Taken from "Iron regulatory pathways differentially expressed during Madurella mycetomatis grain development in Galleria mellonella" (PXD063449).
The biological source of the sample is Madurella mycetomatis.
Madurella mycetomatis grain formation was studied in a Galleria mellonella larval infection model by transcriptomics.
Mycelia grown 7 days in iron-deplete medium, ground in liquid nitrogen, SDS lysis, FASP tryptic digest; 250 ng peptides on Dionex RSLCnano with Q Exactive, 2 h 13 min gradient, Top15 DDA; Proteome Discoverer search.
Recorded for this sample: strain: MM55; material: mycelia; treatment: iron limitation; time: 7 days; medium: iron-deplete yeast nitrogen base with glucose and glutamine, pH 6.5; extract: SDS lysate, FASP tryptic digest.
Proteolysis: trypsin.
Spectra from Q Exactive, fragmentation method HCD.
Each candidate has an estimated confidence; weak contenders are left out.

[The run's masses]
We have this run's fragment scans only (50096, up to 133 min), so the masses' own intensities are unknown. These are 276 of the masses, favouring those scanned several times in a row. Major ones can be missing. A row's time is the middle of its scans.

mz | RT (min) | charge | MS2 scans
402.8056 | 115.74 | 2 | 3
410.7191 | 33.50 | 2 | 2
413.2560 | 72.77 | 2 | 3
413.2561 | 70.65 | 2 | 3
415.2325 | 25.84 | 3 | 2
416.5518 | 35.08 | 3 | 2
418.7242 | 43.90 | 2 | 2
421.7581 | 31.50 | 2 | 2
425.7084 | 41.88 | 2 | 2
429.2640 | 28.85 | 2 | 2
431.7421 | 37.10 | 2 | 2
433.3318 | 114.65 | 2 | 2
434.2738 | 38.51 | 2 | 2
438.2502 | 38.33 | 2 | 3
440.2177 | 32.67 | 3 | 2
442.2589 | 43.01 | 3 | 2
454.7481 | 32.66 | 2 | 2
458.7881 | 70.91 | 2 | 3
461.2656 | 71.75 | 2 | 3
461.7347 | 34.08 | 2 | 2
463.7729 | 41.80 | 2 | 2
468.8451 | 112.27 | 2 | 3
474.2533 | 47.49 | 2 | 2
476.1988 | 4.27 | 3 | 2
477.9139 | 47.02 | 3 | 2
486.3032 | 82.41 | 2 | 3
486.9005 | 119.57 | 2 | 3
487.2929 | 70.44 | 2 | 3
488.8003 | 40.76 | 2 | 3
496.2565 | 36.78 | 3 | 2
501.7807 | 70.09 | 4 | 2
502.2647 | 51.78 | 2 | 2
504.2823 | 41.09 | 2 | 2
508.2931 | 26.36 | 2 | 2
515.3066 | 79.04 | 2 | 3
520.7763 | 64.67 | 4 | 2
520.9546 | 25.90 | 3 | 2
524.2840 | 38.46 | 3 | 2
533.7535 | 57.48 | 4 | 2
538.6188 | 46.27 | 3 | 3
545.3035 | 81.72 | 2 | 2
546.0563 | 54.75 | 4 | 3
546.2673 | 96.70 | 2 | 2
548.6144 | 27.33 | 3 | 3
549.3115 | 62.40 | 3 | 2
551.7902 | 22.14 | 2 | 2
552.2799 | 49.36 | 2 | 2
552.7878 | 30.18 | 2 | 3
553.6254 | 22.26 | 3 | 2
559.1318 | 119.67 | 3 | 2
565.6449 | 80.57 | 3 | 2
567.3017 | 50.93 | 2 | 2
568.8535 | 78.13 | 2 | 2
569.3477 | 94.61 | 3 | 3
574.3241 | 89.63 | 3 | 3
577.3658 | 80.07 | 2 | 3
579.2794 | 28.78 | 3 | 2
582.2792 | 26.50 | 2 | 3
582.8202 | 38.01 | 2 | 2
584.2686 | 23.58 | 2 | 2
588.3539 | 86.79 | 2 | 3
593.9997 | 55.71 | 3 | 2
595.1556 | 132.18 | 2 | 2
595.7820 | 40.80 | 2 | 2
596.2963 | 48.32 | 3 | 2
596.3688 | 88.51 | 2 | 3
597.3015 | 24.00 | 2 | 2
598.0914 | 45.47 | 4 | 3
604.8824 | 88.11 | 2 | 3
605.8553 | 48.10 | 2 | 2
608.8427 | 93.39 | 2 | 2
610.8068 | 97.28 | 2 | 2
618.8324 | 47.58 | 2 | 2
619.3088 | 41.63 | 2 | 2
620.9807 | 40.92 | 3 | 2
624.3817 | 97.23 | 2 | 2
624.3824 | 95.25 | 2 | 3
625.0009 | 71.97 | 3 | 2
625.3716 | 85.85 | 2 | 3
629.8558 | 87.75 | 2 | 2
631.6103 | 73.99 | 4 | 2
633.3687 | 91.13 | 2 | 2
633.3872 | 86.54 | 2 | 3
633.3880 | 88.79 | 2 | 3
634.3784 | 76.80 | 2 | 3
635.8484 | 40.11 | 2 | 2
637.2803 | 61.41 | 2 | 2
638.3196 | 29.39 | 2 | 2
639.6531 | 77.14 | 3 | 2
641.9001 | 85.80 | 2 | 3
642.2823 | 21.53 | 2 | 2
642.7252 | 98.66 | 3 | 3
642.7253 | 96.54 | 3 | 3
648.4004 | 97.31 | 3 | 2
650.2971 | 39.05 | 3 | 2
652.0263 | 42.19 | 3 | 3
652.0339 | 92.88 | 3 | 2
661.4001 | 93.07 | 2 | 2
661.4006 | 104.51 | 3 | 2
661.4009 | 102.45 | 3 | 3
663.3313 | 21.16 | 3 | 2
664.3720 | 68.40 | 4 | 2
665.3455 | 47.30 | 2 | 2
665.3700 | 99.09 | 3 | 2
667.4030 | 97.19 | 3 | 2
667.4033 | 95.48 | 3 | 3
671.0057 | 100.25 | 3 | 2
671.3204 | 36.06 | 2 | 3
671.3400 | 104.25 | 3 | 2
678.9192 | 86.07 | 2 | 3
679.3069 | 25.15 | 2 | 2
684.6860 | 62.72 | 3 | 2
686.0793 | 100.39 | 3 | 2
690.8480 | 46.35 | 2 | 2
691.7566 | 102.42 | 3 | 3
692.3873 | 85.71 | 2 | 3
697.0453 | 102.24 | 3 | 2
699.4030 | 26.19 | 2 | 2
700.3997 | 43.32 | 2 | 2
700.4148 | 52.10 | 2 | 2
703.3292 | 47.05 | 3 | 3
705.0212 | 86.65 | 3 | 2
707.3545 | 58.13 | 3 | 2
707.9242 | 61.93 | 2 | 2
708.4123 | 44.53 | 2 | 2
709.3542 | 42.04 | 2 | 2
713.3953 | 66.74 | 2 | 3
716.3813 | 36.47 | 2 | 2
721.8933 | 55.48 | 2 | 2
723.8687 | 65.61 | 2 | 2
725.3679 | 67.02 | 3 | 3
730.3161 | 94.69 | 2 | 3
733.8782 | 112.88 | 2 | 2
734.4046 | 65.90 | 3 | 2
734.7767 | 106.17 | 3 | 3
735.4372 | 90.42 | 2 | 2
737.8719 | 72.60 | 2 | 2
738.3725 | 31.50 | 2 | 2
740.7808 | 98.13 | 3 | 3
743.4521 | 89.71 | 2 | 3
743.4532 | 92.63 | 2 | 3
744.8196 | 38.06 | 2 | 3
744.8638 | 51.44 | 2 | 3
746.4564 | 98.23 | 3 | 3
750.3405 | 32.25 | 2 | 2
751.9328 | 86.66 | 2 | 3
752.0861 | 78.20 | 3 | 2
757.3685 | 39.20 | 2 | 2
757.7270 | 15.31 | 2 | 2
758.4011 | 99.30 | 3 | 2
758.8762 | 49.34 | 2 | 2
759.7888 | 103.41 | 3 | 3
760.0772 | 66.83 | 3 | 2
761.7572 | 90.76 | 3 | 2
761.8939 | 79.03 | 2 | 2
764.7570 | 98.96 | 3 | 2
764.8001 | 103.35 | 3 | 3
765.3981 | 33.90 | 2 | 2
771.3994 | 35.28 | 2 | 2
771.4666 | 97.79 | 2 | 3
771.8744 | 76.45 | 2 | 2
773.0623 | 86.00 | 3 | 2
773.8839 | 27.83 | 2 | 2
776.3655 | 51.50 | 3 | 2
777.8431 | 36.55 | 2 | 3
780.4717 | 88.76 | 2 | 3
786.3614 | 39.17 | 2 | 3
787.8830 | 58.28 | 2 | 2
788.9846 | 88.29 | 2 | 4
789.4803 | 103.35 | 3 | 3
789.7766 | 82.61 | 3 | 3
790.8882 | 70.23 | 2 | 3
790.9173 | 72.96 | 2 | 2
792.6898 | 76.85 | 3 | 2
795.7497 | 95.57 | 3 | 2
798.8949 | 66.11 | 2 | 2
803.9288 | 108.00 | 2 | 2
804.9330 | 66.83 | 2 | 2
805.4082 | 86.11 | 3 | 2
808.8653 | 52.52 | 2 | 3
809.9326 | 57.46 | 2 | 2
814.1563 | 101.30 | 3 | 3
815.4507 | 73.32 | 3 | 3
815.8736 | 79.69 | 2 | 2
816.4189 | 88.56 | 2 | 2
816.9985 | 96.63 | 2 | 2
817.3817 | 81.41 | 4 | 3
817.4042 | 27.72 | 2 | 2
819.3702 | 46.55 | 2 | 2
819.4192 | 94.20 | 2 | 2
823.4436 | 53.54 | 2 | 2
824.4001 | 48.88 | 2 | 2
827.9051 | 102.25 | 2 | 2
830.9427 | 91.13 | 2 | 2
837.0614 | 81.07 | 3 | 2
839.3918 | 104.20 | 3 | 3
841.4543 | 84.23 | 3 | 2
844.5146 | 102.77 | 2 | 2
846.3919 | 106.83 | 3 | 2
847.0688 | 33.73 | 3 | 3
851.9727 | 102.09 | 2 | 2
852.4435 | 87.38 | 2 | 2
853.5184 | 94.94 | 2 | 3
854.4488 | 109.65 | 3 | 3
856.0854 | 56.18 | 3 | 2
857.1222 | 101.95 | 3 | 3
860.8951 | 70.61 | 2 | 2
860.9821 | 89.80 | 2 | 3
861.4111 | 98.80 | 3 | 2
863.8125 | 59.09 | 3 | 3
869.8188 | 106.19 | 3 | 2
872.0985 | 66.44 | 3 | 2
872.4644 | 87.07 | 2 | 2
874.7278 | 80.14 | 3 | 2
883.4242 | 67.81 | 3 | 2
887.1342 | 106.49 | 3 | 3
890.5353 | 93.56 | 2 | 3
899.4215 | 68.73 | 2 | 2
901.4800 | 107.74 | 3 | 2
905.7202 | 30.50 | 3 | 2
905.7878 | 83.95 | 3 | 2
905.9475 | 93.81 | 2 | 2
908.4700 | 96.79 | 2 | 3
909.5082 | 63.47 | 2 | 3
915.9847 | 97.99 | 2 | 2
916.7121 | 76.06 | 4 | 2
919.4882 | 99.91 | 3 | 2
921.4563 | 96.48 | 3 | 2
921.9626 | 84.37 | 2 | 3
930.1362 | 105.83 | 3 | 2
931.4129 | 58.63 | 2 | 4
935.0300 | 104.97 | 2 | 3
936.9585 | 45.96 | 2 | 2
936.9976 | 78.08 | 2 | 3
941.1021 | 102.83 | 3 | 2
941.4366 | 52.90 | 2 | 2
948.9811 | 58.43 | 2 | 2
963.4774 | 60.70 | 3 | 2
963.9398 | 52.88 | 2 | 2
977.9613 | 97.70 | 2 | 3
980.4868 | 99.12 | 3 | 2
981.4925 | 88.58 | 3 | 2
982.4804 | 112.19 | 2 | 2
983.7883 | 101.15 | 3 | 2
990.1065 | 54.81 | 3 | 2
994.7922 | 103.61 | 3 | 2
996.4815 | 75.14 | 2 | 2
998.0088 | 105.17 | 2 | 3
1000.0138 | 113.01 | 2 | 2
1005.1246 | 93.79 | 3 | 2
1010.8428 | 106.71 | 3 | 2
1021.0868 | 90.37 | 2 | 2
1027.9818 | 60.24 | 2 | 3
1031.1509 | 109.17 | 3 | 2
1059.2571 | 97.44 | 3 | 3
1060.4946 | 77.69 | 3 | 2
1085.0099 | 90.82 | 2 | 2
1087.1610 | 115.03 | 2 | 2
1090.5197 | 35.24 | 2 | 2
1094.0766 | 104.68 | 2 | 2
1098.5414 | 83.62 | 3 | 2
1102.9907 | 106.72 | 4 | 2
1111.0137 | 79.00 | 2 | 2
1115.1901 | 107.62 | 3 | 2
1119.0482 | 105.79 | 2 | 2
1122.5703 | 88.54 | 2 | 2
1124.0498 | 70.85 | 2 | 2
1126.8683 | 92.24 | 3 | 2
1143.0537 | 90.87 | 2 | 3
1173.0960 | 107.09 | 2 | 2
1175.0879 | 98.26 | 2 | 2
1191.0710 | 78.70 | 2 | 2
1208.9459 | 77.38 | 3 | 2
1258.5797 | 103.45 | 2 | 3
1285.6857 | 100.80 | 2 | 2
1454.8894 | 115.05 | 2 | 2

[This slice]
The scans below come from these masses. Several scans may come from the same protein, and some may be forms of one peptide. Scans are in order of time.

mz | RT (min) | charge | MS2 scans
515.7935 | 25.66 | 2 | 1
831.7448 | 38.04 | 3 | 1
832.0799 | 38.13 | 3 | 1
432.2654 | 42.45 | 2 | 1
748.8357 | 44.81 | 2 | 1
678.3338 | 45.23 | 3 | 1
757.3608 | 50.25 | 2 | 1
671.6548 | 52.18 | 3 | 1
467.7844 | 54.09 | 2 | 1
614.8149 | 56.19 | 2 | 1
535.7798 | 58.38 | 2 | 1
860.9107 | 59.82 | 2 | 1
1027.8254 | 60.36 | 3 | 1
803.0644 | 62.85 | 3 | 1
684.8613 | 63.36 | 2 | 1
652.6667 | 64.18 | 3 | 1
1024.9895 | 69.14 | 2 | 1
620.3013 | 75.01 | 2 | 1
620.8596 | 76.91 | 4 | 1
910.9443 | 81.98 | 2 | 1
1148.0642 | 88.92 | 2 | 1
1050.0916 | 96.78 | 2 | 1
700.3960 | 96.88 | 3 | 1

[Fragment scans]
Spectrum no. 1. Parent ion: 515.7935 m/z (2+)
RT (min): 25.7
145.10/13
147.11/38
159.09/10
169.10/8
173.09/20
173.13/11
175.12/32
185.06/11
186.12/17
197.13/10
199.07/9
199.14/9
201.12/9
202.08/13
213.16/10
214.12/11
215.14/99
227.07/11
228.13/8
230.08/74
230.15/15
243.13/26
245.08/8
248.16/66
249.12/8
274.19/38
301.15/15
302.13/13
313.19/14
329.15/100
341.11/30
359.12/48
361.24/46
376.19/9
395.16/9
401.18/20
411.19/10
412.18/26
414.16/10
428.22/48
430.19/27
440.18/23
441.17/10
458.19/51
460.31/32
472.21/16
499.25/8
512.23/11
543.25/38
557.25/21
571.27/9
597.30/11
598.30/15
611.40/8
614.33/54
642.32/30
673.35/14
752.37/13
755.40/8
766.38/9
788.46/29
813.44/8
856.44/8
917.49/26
Match: IEDNVVITK
Confidence: very likely, 90%
Protein: Xaa-Pro aminopeptidase (MMYC01_207440, A0A175VWL8)
Labelled peaks: 147.11 [y_1+ +K]; 248.16 [y_2+ +T]; 361.24 [y_3+ +I]; 460.31 [y_4+ +V]; 788.46 [y_7+ +DNV]; 917.49 [y_8+ +E]; 243.13 [b_2+ +IE]; 571.27 [b_5+ +DNV]; 230.15 [y_2-H2O+]; 215.14 [a_2+]; 313.19 [int. NVV]; 329.15 [int. DNV]; 341.11 [int. EDN-H2O]; 359.12 [int. EDN]; 428.22 [int. DNVV]; 458.19 [int. EDNV]

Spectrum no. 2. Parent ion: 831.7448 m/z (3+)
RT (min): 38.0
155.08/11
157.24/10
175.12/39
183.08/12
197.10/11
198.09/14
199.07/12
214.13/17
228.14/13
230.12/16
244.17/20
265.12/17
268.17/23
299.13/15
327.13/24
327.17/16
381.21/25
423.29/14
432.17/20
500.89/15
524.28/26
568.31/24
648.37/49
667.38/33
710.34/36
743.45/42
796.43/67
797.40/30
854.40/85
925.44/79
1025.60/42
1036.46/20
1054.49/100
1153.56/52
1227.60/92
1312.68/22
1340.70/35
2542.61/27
Match: GRPGTVVETQSDLVEAGSGEVYSR
Confidence: near certain, 99%
Protein: Enoyl-CoA hydratase 2 (MMYC01_205028, A0A175W2G0)
Labelled peaks: 175.12 [y_1+ +R]; 524.28 [y_4+ +VYS]; 327.17 [y_5++ +E]; 710.34 [y_6+ +G]; 854.40 [y_8+ +GS]; 925.44 [y_9+ +A]; 1054.49 [y_10+ +E]; 1153.56 [y_11+ +V]; 214.13 [b_2+ +GR]; 568.31 [b_6+]; 667.38 [b_7+ +V]; 796.43 [b_8+ +E]; 1227.60 [b_12+]; 1036.46 [y_10-H2O+]; 197.10 [b_2-NH3+]; 155.08 [int. PG]; 230.12 [int. TQ]; 432.17 [int. TQSD]

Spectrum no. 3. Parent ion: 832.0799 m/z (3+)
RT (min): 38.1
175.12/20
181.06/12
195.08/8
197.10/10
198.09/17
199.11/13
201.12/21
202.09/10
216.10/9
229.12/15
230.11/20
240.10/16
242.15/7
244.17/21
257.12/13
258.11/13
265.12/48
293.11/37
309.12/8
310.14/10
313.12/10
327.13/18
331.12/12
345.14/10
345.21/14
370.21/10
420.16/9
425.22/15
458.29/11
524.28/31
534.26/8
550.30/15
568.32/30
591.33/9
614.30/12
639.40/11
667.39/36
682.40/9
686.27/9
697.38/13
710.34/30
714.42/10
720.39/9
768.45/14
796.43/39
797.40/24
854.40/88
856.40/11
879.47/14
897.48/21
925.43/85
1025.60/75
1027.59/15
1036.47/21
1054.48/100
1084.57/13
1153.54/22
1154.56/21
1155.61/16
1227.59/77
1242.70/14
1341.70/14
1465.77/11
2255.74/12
Match: GRPGTVVETQSDLVEAGSGEVYSR picked at isotope +1
Confidence: near certain, 99%
Protein: Enoyl-CoA hydratase 2 (MMYC01_205028, A0A175W2G0)
Labelled peaks: 175.12 [y_1+ +R]; 425.22 [y_3+ +YS]; 524.28 [y_4+ +V]; 710.34 [y_6+ +GE]; 854.40 [y_8+ +GS]; 925.43 [y_9+ +A]; 1054.48 [y_10+ +E]; 1153.54 [y_11+ +V]; 568.32 [b_6+]; 667.39 [b_7+ +V]; 796.43 [b_8+ +E]; 897.48 [b_9+ +T]; 1227.59 [b_12+ +QSD]; 614.30 [b_12++]; 720.39 [b_14++ +LV]; 1036.47 [y_10-H2O+]; 197.10 [b_2-NH3+]; 879.47 [b_9-H2O+]; 639.40 [a_7+]; 198.09 [int. QS-H2O]; 201.12 [int. TV]; 216.10 [int. QS]; 229.12 [int. VE]; 230.11 [int. TQ]; 240.10 [int. EAG-H2O]; 258.11 [int. EAG]; 313.12 [int. QSD-H2O]; 331.12 [int. QSD]; 345.14 [int. EAGS]

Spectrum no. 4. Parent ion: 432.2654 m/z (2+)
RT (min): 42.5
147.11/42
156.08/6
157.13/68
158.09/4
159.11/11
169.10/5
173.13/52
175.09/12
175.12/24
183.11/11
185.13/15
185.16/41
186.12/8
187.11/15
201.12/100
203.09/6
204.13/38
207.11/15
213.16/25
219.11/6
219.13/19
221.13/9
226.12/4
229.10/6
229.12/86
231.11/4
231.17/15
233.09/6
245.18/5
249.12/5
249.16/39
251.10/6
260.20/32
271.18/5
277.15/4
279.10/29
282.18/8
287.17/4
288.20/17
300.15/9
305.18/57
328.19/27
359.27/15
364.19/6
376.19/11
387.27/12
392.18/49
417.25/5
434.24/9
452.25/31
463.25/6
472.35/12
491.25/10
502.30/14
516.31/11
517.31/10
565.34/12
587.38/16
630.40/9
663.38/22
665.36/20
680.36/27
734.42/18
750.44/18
Match: LYDIVIK
Confidence: toss-up, 50%
Other candidates: IYDIVLK (toss-up, 50%)
Protein: Xaa-Pro aminopeptidase (MMYC01_207440, A0A175VWL8)
Labelled peaks, taking the likeliest candidate: 147.11 [y_1+ +K]; 260.20 [y_2+ +I]; 359.27 [y_3+ +V]; 472.35 [y_4+ +I]; 587.38 [y_5+ +D]; 750.44 [y_6+ +Y]; 277.15 [b_2+ +LY]; 392.18 [b_3+ +D]; 249.16 [a_2+]; 364.19 [a_3+]

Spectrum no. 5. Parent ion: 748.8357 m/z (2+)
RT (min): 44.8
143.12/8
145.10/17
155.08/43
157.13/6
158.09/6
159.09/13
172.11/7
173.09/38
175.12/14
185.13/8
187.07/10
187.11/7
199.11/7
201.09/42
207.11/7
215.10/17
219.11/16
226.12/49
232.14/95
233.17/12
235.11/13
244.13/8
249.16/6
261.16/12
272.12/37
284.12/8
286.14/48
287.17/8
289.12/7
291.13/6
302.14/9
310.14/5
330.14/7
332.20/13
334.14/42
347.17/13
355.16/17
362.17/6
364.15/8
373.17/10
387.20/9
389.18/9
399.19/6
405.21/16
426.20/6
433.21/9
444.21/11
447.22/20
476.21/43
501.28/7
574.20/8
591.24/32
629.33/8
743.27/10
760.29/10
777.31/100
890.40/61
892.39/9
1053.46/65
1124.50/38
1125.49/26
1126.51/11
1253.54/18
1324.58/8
Match: ATAEAYIWDEDGR
Confidence: near certain, 99%
Protein: 4-coumarate--CoA ligase-like 2 (MMYC01_210616, A0A175VNH7)
Labelled peaks: 175.12 [y_1+ +R]; 232.14 [y_2+ +G]; 347.17 [y_3+ +D]; 476.21 [y_4+ +E]; 591.24 [y_5+ +D]; 777.31 [y_6+ +W]; 890.40 [y_7+ +I]; 1053.46 [y_8+ +Y]; 1124.50 [y_9+ +A]; 1253.54 [y_10+ +E]; 1324.58 [y_11+ +A]; 173.09 [b_2+ +AT]; 244.13 [b_3+ +A]; 373.17 [b_4+ +E]; 444.21 [b_5+ +A]; 158.09 [y_1-NH3+]; 330.14 [y_3-NH3+]; 760.29 [y_6-NH3+]; 155.08 [b_2-H2O+]; 226.12 [b_3-H2O+]; 355.16 [b_4-H2O+]; 426.20 [b_5-H2O+]; 145.10 [a_2+]; 201.09 [int. AE]; 207.11 [int. AY-CO]; 235.11 [int. AY]; 272.12 [int. AEA]; 284.12 [int. TAE-H2O]; 302.14 [int. TAE]; 364.15 [int. EAY]; 159.09 [Imm-W]

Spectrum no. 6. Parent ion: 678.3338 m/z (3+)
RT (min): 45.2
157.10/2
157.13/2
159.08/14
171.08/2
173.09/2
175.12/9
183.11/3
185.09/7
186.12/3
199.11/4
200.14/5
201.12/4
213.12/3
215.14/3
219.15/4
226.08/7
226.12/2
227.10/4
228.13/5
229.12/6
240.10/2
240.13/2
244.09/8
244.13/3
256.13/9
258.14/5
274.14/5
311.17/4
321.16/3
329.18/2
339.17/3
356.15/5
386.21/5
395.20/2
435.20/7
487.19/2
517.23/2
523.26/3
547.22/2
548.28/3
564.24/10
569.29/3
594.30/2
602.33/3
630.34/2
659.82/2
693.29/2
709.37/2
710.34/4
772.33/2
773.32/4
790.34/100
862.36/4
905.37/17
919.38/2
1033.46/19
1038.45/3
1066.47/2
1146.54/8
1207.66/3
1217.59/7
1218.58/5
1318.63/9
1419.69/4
Match: TGVENLTTAIKDPEEMER
Confidence: near certain, 99%
Protein: Xaa-Pro aminopeptidase (MMYC01_207440, A0A175VWL8)
Labelled peaks: 175.12 [y_1+ +R]; 435.20 [y_3+ +ME]; 564.24 [y_4+ +E]; 693.29 [y_5+ +E]; 790.34 [y_6+ +P]; 905.37 [y_7+ +D]; 1033.46 [y_8+ +K]; 517.23 [y_8++]; 1146.54 [y_9+ +I]; 1217.59 [y_10+ +A]; 1318.63 [y_11+ +T]; 659.82 [y_11++]; 1419.69 [y_12+ +T]; 710.34 [y_12++]; 159.08 [b_2+ +TG]; 258.14 [b_3+ +V]; 547.22 [y_4-NH3+]; 772.33 [y_6-H2O+]; 773.32 [y_6-NH3+]; 240.13 [b_3-H2O+]; 157.10 [int. GV]; 173.09 [int. TA]; 199.11 [int. PE-CO]; 200.14 [int. NL-CO]; 201.12 [int. VE-CO]; 215.14 [int. LT]; 226.08 [int. EN-H2O]; 227.10 [int. PE]; 228.13 [int. NL]; 229.12 [int. VE]; 244.09 [int. EN]; 244.13 [int. KD]; 256.13 [int. TTA-H2O]; 274.14 [int. TTA]; 311.17 [int. NLT-H2O]; 329.18 [int. NLT]; 356.15 [int. PEE]; 487.19 [int. PEEM]

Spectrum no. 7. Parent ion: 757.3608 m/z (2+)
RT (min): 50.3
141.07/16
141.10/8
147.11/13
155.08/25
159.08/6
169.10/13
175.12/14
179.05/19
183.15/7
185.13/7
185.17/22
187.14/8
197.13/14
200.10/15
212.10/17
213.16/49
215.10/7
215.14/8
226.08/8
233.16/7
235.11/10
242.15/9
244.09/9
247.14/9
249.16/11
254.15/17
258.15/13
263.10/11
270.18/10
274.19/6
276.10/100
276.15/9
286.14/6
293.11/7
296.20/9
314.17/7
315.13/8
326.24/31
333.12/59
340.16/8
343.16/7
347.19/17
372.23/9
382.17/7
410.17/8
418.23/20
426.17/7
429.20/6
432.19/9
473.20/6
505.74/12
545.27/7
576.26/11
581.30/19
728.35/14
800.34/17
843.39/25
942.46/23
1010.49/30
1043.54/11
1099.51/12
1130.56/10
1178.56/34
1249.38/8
Match: GTAQDVVDFYAAEK
Confidence: near certain, 99%
Protein: Enoyl-CoA hydratase 2 (MMYC01_205028, A0A175W2G0)
Labelled peaks: 147.11 [y_1+ +K]; 276.15 [y_2+ +E]; 347.19 [y_3+ +A]; 418.23 [y_4+ +A]; 581.30 [y_5+ +Y]; 728.35 [y_6+ +F]; 843.39 [y_7+ +D]; 942.46 [y_8+ +V]; 159.08 [b_2+ +GT]; 473.20 [b_5+ +AQD]; 258.15 [y_2-H2O+]; 141.07 [b_2-H2O+]; 212.10 [b_3-H2O+]; 340.16 [b_4-H2O+]; 314.17 [int. DVV]; 315.13 [int. AQD]; 343.16 [int. QDV]; 426.17 [int. DFY]

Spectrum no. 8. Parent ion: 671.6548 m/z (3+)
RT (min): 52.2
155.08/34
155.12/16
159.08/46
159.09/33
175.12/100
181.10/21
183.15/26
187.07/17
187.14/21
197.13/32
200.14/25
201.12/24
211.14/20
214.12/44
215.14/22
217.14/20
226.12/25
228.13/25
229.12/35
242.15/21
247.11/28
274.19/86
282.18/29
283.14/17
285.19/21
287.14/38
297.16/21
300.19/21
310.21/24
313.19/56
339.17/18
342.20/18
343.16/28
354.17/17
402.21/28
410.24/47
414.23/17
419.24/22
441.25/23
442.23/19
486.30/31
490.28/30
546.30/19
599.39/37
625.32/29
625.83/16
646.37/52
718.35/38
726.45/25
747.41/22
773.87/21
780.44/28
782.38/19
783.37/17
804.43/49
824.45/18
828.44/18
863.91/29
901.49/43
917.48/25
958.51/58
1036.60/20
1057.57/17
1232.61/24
Match: TGQYQGEWEDIRFEVR
Confidence: near certain, 99%
Protein: Enoyl-CoA hydratase 2 (MMYC01_205028, A0A175W2G0)
Labelled peaks: 175.12 [y_1+ +R]; 274.19 [y_2+ +V]; 410.24 [y_6++]; 625.32 [y_9++ +WED]; 718.35 [y_11++ +GE]; 782.38 [y_12++ +Q]; 863.91 [y_13++ +Y]; 159.08 [b_2+ +TG]; 287.14 [b_3+ +Q]; 917.48 [y_7-NH3+]; 1232.61 [y_9-NH3+]; 773.87 [y_12-NH3++]; 546.30 [int. IRFE]; 159.09 [Imm-W]

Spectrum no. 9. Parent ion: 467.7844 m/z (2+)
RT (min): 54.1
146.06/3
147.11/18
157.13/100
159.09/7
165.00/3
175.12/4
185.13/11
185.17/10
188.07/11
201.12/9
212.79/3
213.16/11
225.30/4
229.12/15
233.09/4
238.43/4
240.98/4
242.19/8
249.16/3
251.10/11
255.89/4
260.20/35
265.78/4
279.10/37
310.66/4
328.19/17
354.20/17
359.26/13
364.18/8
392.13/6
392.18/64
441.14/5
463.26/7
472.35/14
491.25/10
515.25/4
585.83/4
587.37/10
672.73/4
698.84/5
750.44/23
Match: AIYDIVLK
Confidence: near certain, 99%
Protein: Xaa-Pro aminopeptidase (MMYC01_207440, A0A175VWL8)
Labelled peaks: 147.11 [y_1+ +K]; 260.20 [y_2+ +L]; 359.26 [y_3+ +V]; 472.35 [y_4+ +I]; 587.37 [y_5+ +D]; 750.44 [y_6+ +Y]; 185.13 [b_2+ +AI]; 242.19 [y_2-H2O+]; 157.13 [a_2+]; 185.17 [int. IV-CO]; 201.12 [int. DI-CO]; 213.16 [int. IV]; 229.12 [int. DI]; 251.10 [int. YD-CO]; 279.10 [int. YD]; 328.19 [int. DIV]; 392.18 [int. IYD]; 491.25 [int. YDIV]

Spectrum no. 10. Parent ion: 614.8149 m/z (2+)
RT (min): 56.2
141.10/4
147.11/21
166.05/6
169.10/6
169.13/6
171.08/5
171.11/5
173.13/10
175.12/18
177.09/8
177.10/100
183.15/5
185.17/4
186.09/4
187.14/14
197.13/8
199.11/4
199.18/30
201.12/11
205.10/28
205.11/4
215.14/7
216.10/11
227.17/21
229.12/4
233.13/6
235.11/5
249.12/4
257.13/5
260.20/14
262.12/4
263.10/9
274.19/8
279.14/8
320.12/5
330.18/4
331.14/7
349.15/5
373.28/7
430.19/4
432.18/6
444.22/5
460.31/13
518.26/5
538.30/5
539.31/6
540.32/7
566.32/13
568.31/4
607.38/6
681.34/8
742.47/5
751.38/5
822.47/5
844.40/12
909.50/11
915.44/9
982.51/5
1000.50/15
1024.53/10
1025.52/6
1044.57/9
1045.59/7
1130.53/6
Match: GFDSTNFSILK
Confidence: near certain, 99%
Protein: Xaa-Pro aminopeptidase (MMYC01_207440, A0A175VWL8)
Labelled peaks: 147.11 [y_1+ +K]; 260.20 [y_2+ +L]; 373.28 [y_3+ +I]; 460.31 [y_4+ +S]; 607.38 [y_5+ +F]; 822.47 [y_7+ +TN]; 909.50 [y_8+ +S]; 1024.53 [y_9+ +D]; 205.10 [b_2+ +GF]; 320.12 [b_3+ +D]; 177.10 [a_2+]; 331.14 [int. NFS-H2O]; 349.15 [int. NFS]

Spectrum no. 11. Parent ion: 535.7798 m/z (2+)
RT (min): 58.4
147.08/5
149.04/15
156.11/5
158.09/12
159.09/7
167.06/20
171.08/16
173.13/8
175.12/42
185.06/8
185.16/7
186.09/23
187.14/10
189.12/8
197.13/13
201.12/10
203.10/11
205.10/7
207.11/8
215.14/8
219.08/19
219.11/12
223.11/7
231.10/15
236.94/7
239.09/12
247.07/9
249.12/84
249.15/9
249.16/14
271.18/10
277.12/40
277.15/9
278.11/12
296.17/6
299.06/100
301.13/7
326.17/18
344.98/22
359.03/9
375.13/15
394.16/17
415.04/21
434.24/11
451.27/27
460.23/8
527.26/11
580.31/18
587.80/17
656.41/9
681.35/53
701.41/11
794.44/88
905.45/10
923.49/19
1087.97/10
Match: FELTEYLR
Confidence: near certain, 99%
Protein: 4-coumarate--CoA ligase-like 2 (MMYC01_210616, A0A175VNH7)
Labelled peaks: 175.12 [y_1+ +R]; 451.27 [y_3+ +YL]; 580.31 [y_4+ +E]; 681.35 [y_5+ +T]; 794.44 [y_6+ +L]; 923.49 [y_7+ +E]; 277.12 [b_2+ +FE]; 158.09 [y_1-NH3+]; 271.18 [y_2-NH3+]; 434.24 [y_3-NH3+]; 249.12 [a_2+]; 187.14 [int. LT-CO]; 197.13 [int. LT-H2O]; 203.10 [int. TE-CO]; 215.14 [int. LT]; 231.10 [int. TE]; 394.16 [int. TEY]

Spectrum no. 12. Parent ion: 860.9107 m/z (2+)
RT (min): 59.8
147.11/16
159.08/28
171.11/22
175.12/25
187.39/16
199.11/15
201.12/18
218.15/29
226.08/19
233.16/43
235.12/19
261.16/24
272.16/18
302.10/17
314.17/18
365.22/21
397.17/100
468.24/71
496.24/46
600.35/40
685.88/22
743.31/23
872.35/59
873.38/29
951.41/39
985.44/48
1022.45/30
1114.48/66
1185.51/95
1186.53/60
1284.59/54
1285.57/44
Match: YAQNEHELEAVFIGT
Confidence: very likely, 90%
Protein: Xaa-Pro aminopeptidase (MMYC01_207440, A0A175VWL8)
Labelled peaks: 743.31 [b_6+]; 872.35 [b_7+ +E]; 985.44 [b_8+ +L]; 1114.48 [b_9+ +E]; 1185.51 [b_10+ +A]; 1284.59 [b_11+ +V]; 159.08 [y_2-H2O+]; 272.16 [y_3-H2O+]; 314.17 [int. LEA]

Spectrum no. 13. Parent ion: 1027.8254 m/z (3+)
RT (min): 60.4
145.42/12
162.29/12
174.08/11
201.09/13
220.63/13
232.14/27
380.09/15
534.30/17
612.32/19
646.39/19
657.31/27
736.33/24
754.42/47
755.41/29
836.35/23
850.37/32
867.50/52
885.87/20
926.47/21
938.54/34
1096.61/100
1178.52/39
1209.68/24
Match: TGYYHLDGAEAYSNEAELGTAIAQSPVPR picked at isotope +1
Confidence: very likely, 90%
Protein: NADPH-dependent conjugated polyketone reductase C1 (MMYC01_201390, A0A175WBQ8)
Labelled peaks: 754.42 [y_7+]; 867.50 [y_8+ +I]; 938.54 [y_9+ +A]; 1096.61 [y_11+ +GT]; 1209.68 [y_12+ +L]; 850.37 [b_7+]; 1178.52 [b_11+]; 836.35 [b_15++]; 201.09 [int. AE]

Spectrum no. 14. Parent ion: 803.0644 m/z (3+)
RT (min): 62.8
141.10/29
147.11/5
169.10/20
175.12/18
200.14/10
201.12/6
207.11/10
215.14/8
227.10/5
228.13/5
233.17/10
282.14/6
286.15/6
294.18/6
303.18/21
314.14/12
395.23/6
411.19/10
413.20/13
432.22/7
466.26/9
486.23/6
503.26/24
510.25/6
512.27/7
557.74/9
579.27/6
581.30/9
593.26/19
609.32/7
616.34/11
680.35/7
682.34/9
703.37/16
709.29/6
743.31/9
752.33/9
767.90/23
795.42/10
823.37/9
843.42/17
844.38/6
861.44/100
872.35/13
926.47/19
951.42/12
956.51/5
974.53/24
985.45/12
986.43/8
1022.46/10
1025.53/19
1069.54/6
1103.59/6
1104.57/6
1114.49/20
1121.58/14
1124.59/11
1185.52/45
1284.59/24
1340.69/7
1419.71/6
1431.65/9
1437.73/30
Match: YAQNEHELEAVFIGTSIAEGAR picked at isotope +2
Confidence: near certain, 99%
Protein: Xaa-Pro aminopeptidase (MMYC01_207440, A0A175VWL8)
Labelled peaks: 175.12 [y_1+ +R]; 303.18 [y_3+ +GA]; 432.22 [y_4+ +E]; 503.26 [y_5+ +A]; 616.34 [y_6+ +I]; 703.37 [y_7+ +S]; 861.44 [y_9+ +GT]; 974.53 [y_10+ +I]; 1121.58 [y_11+ +F]; 743.31 [b_6+]; 872.35 [b_7+ +E]; 985.45 [b_8+ +L]; 1114.49 [b_9+ +E]; 557.74 [b_9++]; 1185.52 [b_10+ +A]; 593.26 [b_10++]; 1284.59 [b_11+ +V]; 1431.65 [b_12+ +F]; 286.15 [y_3-NH3+]; 486.23 [y_5-NH3+]; 843.42 [y_9-H2O+]; 956.51 [y_10-H2O+]; 1103.59 [y_11-H2O+]; 1104.57 [y_11-NH3+]; 207.11 [a_2+]; 201.12 [int. SI]

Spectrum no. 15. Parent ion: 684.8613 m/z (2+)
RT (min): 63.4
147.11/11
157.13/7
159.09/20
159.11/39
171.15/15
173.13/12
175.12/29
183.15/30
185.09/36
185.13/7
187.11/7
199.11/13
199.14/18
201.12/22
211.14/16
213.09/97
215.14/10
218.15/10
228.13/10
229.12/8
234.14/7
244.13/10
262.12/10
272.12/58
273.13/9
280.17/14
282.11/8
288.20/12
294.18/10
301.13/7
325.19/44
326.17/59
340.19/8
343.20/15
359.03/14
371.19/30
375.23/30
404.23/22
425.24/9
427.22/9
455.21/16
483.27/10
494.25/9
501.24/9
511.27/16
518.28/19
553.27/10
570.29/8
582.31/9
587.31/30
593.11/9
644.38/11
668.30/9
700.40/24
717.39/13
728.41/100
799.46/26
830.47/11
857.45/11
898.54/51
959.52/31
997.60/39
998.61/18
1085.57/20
Match: SVPDLEPLNWAK
Confidence: near certain, 99%
Protein: 4-coumarate--CoA ligase-like 2 (MMYC01_210616, A0A175VNH7)
Labelled peaks: 147.11 [y_1+ +K]; 218.15 [y_2+ +A]; 404.23 [y_3+ +W]; 518.28 [y_4+ +N]; 728.41 [y_6+ +PL]; 857.45 [y_7+ +E]; 1085.57 [y_9+ +DL]; 187.11 [b_2+ +SV]; 201.12 [y_2-NH3+]; 501.24 [y_4-NH3+]; 159.11 [a_2+]; 325.19 [int. PLN]; 326.17 [int. PDL]; 340.19 [int. LEP]; 455.21 [int. PDLE]; 511.27 [int. PLNW]; 582.31 [int. PLNWA]; 159.09 [Imm-W]
Likely also present: GDVVVVVLPDSIR (2+, m/z 684.40): 175.12 [y_1+]; 272.12 [b_3+]; 288.20 [y_2+]; 371.19 [b_4+]; 375.23 [y_3+]; 587.31 [y_5+]; 700.40 [y_6+]; 898.54 [y_8+]

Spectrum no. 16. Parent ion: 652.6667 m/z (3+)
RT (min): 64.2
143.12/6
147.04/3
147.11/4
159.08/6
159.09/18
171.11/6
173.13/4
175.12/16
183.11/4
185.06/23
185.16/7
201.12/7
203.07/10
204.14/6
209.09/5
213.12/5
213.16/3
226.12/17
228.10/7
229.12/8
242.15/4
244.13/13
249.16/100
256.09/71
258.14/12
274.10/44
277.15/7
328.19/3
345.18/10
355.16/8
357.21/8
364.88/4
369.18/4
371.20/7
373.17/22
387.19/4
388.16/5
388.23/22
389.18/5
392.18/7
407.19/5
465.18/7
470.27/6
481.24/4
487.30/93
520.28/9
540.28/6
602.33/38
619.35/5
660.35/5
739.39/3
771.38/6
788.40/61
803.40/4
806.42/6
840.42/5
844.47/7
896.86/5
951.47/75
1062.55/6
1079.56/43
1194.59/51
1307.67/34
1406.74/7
Match: YIDSAVLDKYWDVGGVR
Confidence: near certain, 99%
Protein: Xaa-Pro aminopeptidase (MMYC01_207440, A0A175VWL8)
Labelled peaks: 175.12 [y_1+ +R]; 388.23 [y_4+ +GGV]; 487.30 [y_5+ +V]; 602.33 [y_6+ +D]; 788.40 [y_7+ +W]; 951.47 [y_8+ +Y]; 1079.56 [y_9+ +K]; 540.28 [y_9++]; 1194.59 [y_10+ +D]; 1307.67 [y_11+ +L]; 1406.74 [y_12+ +V]; 739.39 [y_13++ +A]; 840.42 [y_15++ +DS]; 277.15 [b_2+ +YI]; 392.18 [b_3+ +D]; 371.20 [y_4-NH3+]; 470.27 [y_5-NH3+]; 771.38 [y_7-NH3+]; 249.16 [a_2+]; 143.12 [int. AV-CO]; 159.08 [int. SA]; 171.11 [int. AV]; 185.06 [int. DS-H2O]; 185.16 [int. VL-CO]; 201.12 [int. ID-CO]; 203.07 [int. DS]; 213.16 [int. VL]; 229.12 [int. ID]; 244.13 [int. DK]; 256.09 [int. DSA-H2O]; 258.14 [int. SAV]; 274.10 [int. DSA]; 357.21 [int. LDK]; 373.17 [int. DSAV]; 387.19 [int. IDSA]; 407.19 [int. DKY]; 465.18 [int. YWD]; 520.28 [int. LDKY]; 159.09 [Imm-W]

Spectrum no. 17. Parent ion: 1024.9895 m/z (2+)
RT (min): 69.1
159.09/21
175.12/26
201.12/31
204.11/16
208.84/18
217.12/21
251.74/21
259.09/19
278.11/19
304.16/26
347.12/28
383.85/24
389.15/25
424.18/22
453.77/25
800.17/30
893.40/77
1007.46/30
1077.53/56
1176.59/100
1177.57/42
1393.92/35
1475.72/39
Match: WC(+57.02)LDQGIVAITTSGNEER
Confidence: very likely, 90%
Protein: NADPH-dependent conjugated polyketone reductase C1 (MMYC01_201390, A0A175WBQ8)
Labelled peaks: 175.12 [y_1+ +R]; 304.16 [y_2+ +E]; 893.40 [y_8+]; 1077.53 [y_10+ +AI]; 1176.59 [y_11+ +V]; 347.12 [b_2+ +WC(+57.02)]; 259.09 [int. EE]; 389.15 [int. C(+57.02)LD]; 159.09 [Imm-W]

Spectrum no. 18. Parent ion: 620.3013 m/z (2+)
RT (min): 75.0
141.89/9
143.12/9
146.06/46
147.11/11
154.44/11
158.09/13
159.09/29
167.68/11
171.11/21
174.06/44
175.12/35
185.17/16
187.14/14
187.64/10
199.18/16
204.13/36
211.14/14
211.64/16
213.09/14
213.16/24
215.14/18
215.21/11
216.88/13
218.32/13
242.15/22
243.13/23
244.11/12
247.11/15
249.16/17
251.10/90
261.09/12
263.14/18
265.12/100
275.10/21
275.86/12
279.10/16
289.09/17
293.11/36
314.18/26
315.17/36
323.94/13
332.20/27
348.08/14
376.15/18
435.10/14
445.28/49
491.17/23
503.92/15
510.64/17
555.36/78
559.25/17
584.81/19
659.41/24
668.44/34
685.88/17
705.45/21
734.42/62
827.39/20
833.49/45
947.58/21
Match: (+42.01)-MDYETILQGK
Confidence: very likely, 95%
Protein: Xaa-Pro aminopeptidase (MMYC01_207440, A0A175VWL8)
Labelled peaks: 147.11 [y_1+ +K]; 204.13 [y_2+ +G]; 332.20 [y_3+ +Q]; 445.28 [y_4+ +L]; 659.41 [y_6+ +TI]; 174.06 [b_1+ +(+42.01)-M]; 289.09 [b_2+ +D]; 314.18 [y_3-H2O+]; 315.17 [y_3-NH3+]; 146.06 [a_1+]; 261.09 [a_2+]

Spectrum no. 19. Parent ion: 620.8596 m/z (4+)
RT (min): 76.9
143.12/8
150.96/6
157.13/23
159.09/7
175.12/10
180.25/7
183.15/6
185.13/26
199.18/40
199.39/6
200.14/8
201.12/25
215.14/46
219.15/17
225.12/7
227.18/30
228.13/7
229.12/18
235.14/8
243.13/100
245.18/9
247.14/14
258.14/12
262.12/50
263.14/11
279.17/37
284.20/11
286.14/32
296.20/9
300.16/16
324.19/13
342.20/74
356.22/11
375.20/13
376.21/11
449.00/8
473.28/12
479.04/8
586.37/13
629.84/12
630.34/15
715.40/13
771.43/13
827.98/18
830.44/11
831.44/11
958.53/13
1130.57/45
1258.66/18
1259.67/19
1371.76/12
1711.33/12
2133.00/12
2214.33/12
Match: IAIDGLLELGILKGDKDEILANR picked at isotope +1
Confidence: near certain, 98%
Protein: Xaa-Pro aminopeptidase (MMYC01_207440, A0A175VWL8)
Labelled peaks: 175.12 [y_1+ +R]; 473.28 [y_4+ +LAN]; 586.37 [y_5+ +I]; 715.40 [y_6+ +E]; 830.44 [y_7+ +D]; 958.53 [y_8+ +K]; 1130.57 [y_10+ +GD]; 1258.66 [y_11+ +K]; 629.84 [y_11++]; 1371.76 [y_12+ +L]; 771.43 [y_14++ +GI]; 827.98 [y_15++ +L]; 185.13 [b_2+ +IA]; 157.13 [a_2+]; 284.20 [int. GLL]; 286.14 [int. IDG]; 300.16 [int. AID]; 356.22 [int. LLE]; 630.34 [y_11++ iso1]; 831.44 [y_7+ iso1]; 1259.67 [y_11+ iso1]

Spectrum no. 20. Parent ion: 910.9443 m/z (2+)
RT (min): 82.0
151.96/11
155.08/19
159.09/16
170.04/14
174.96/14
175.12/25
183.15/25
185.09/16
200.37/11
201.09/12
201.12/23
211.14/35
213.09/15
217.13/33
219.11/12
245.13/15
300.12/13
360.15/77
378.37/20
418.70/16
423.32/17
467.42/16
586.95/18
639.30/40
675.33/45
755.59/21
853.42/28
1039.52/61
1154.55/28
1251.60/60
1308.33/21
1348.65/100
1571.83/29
Match: LPFDPPDSVTIGEFMR
Confidence: near certain, 99%
Protein: 4-coumarate--CoA ligase-like 2 (MMYC01_210616, A0A175VNH7)
Labelled peaks: 175.12 [y_1+ +R]; 639.30 [y_5+]; 853.42 [y_7+ +TI]; 1039.52 [y_9+ +SV]; 1154.55 [y_10+ +D]; 1251.60 [y_11+ +P]; 1348.65 [y_12+ +P]; 211.14 [b_2+ +LP]; 183.15 [a_2+]; 185.09 [int. DP-CO]; 201.12 [int. VT]; 213.09 [int. DP]; 217.13 [int. PF-CO]; 245.13 [int. PF]; 300.12 [int. PDS]; 360.15 [int. PFD]

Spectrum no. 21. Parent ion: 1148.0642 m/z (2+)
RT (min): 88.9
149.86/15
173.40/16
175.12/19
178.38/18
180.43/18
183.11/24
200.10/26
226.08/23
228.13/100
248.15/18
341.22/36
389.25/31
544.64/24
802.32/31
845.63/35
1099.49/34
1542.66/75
Match: LNLLLDAGAEWNC(+57.02)YASDITR
Confidence: very likely, 90%
Protein: Xaa-Pro aminopeptidase (MMYC01_207440, A0A175VWL8)
Labelled peaks: 175.12 [y_1+ +R]; 389.25 [y_3+ +IT]; 1099.49 [y_9+]; 1542.66 [y_13+]; 228.13 [b_2+ +LN]; 341.22 [b_3+ +L]; 200.10 [int. AGA]

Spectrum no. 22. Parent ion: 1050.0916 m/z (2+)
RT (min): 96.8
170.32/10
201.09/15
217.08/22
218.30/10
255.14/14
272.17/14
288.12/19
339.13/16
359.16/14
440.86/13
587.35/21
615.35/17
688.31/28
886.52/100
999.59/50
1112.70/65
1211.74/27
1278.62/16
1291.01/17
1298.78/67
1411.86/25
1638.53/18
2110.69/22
Match: SEISAEAISVLLPGTFVLPR
Confidence: very likely, 90%
Protein: Tim44-like domain-containing protein (MMYC01_200814, A0A175WHR8)
Labelled peaks: 272.17 [y_2+ +PR]; 886.52 [y_8+]; 999.59 [y_9+ +L]; 1112.70 [y_10+ +L]; 1211.74 [y_11+ +V]; 1298.78 [y_12+ +S]; 1411.86 [y_13+ +I]; 217.08 [b_2+ +SE]; 688.31 [b_7+]; 255.14 [y_2-NH3+]; 201.09 [int. AE]; 288.12 [int. SAE]; 359.16 [int. SAEA]; 615.35 [int. PGTFVL]

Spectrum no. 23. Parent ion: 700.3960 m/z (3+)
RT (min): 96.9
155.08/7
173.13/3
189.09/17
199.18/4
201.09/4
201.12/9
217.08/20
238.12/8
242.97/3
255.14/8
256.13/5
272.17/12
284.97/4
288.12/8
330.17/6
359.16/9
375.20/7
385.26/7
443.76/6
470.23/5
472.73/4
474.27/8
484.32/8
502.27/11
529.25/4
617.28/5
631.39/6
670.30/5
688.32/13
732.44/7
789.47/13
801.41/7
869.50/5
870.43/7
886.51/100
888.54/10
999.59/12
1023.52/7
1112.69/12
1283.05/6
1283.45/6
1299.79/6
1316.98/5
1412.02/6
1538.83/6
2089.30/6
Same neutral mass as scan 22, at another charge and at about the same time. The peaks in common include scan 22's b_2+, b_7+, y_2+, y_8+, y_9+ and y_10+.
Match: SEISAEAISVLLPGTFVLPR
Confidence: near certain, 99%
Protein: Tim44-like domain-containing protein (MMYC01_200814, A0A175WHR8)
Labelled peaks: 272.17 [y_2+ +PR]; 385.26 [y_3+ +L]; 484.32 [y_4+ +V]; 631.39 [y_5+ +F]; 732.44 [y_6+ +T]; 789.47 [y_7+ +G]; 886.51 [y_8+ +P]; 443.76 [y_8++]; 999.59 [y_9+ +L]; 1112.69 [y_10+ +L]; 217.08 [b_2+ +SE]; 330.17 [b_3+ +I]; 617.28 [b_6+ +SAE]; 688.32 [b_7+ +A]; 801.41 [b_8+ +I]; 255.14 [y_2-NH3+]; 869.50 [y_8-NH3+]; 470.23 [b_5-H2O+]; 670.30 [b_7-H2O+]; 870.43 [b_9-H2O+]; 189.09 [a_2+]; 155.08 [int. PG]; 173.13 [int. IS-CO]; 201.09 [int. AE]; 201.12 [int. IS]; 238.12 [int. PGT-H2O]; 256.13 [int. PGT]; 288.12 [int. SAE]; 359.16 [int. SAEA]; 502.27 [int. PGTFV]

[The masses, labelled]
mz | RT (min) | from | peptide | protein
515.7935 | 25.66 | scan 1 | IEDNVVITK | Xaa-Pro aminopeptidase (A0A175VWL8)
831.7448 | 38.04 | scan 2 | GRPGTVVETQSDLVEAGSGEVYSR | Enoyl-CoA hydratase 2 (A0A175W2G0)
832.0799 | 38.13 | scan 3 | GRPGTVVETQSDLVEAGSGEVYSR picked at isotope +1 | Enoyl-CoA hydratase 2 (A0A175W2G0)
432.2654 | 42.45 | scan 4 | LYDIVIK (I or L uncertain) | Xaa-Pro aminopeptidase (A0A175VWL8)
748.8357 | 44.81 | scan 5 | ATAEAYIWDEDGR | 4-coumarate--CoA ligase-like 2 (A0A175VNH7)
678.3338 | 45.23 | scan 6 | TGVENLTTAIKDPEEMER | Xaa-Pro aminopeptidase (A0A175VWL8)
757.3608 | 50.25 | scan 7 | GTAQDVVDFYAAEK | Enoyl-CoA hydratase 2 (A0A175W2G0)
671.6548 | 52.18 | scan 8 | TGQYQGEWEDIRFEVR | Enoyl-CoA hydratase 2 (A0A175W2G0)
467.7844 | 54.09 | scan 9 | AIYDIVLK | Xaa-Pro aminopeptidase (A0A175VWL8)
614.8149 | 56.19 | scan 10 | GFDSTNFSILK | Xaa-Pro aminopeptidase (A0A175VWL8)
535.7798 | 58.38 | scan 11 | FELTEYLR | 4-coumarate--CoA ligase-like 2 (A0A175VNH7)
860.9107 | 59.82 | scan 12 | YAQNEHELEAVFIGT | Xaa-Pro aminopeptidase (A0A175VWL8)
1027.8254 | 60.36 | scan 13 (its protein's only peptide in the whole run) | TGYYHLDGAEAYSNEAELGTAIAQSPVPR picked at isotope +1 | NADPH-dependent conjugated polyketone reductase C1 (A0A175WBQ8) (rests on one peptide)
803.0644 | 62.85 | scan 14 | YAQNEHELEAVFIGTSIAEGAR picked at isotope +2 | Xaa-Pro aminopeptidase (A0A175VWL8)
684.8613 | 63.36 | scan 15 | SVPDLEPLNWAK | 4-coumarate--CoA ligase-like 2 (A0A175VNH7)
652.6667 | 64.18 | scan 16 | YIDSAVLDKYWDVGGVR | Xaa-Pro aminopeptidase (A0A175VWL8)
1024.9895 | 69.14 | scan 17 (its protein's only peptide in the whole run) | WC(+57.02)LDQGIVAITTSGNEER | NADPH-dependent conjugated polyketone reductase C1 (A0A175WBQ8) (rests on one peptide)
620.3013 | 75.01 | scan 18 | (+42.01)-MDYETILQGK | Xaa-Pro aminopeptidase (A0A175VWL8)
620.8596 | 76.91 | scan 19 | IAIDGLLELGILKGDKDEILANR picked at isotope +1 | Xaa-Pro aminopeptidase (A0A175VWL8)
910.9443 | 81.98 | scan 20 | LPFDPPDSVTIGEFMR | 4-coumarate--CoA ligase-like 2 (A0A175VNH7)
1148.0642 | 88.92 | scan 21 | LNLLLDAGAEWNC(+57.02)YASDITR | Xaa-Pro aminopeptidase (A0A175VWL8)
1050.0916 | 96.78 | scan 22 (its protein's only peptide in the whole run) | SEISAEAISVLLPGTFVLPR | Tim44-like domain-containing protein (A0A175WHR8) (rests on one peptide)
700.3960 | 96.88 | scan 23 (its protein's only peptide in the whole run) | SEISAEAISVLLPGTFVLPR | Tim44-like domain-containing protein (A0A175WHR8) (rests on one peptide)

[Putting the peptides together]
- Scans 1, 4, 6, 9, 10, 12, 14, 16, 18, 19 and 21: 11 peptides of Xaa-Pro aminopeptidase (MMYC01_207440, A0A175VWL8). These scans cover residues 1-10, 151-161, 199-220, 250-269, 283-290, 315-337 and 411-454 of its 459 residues.
- Scans 2, 3, 7 and 8: 3 peptides of Enoyl-CoA hydratase 2 (MMYC01_205028, A0A175W2G0). These scans cover residues 60-73, 123-146 and 269-284 of its 309 residues.
- Scans 5, 11, 15 and 20: 4 peptides of 4-coumarate--CoA ligase-like 2 (MMYC01_210616, A0A175VNH7). These scans cover residues 12-27, 184-195, 282-289 and 422-434 of its 577 residues.
- Scans 13 and 17: 2 peptides of NADPH-dependent conjugated polyketone reductase C1 (MMYC01_201390, A0A175WBQ8). These scans cover residues 68-96 and 254-271 of its 315 residues.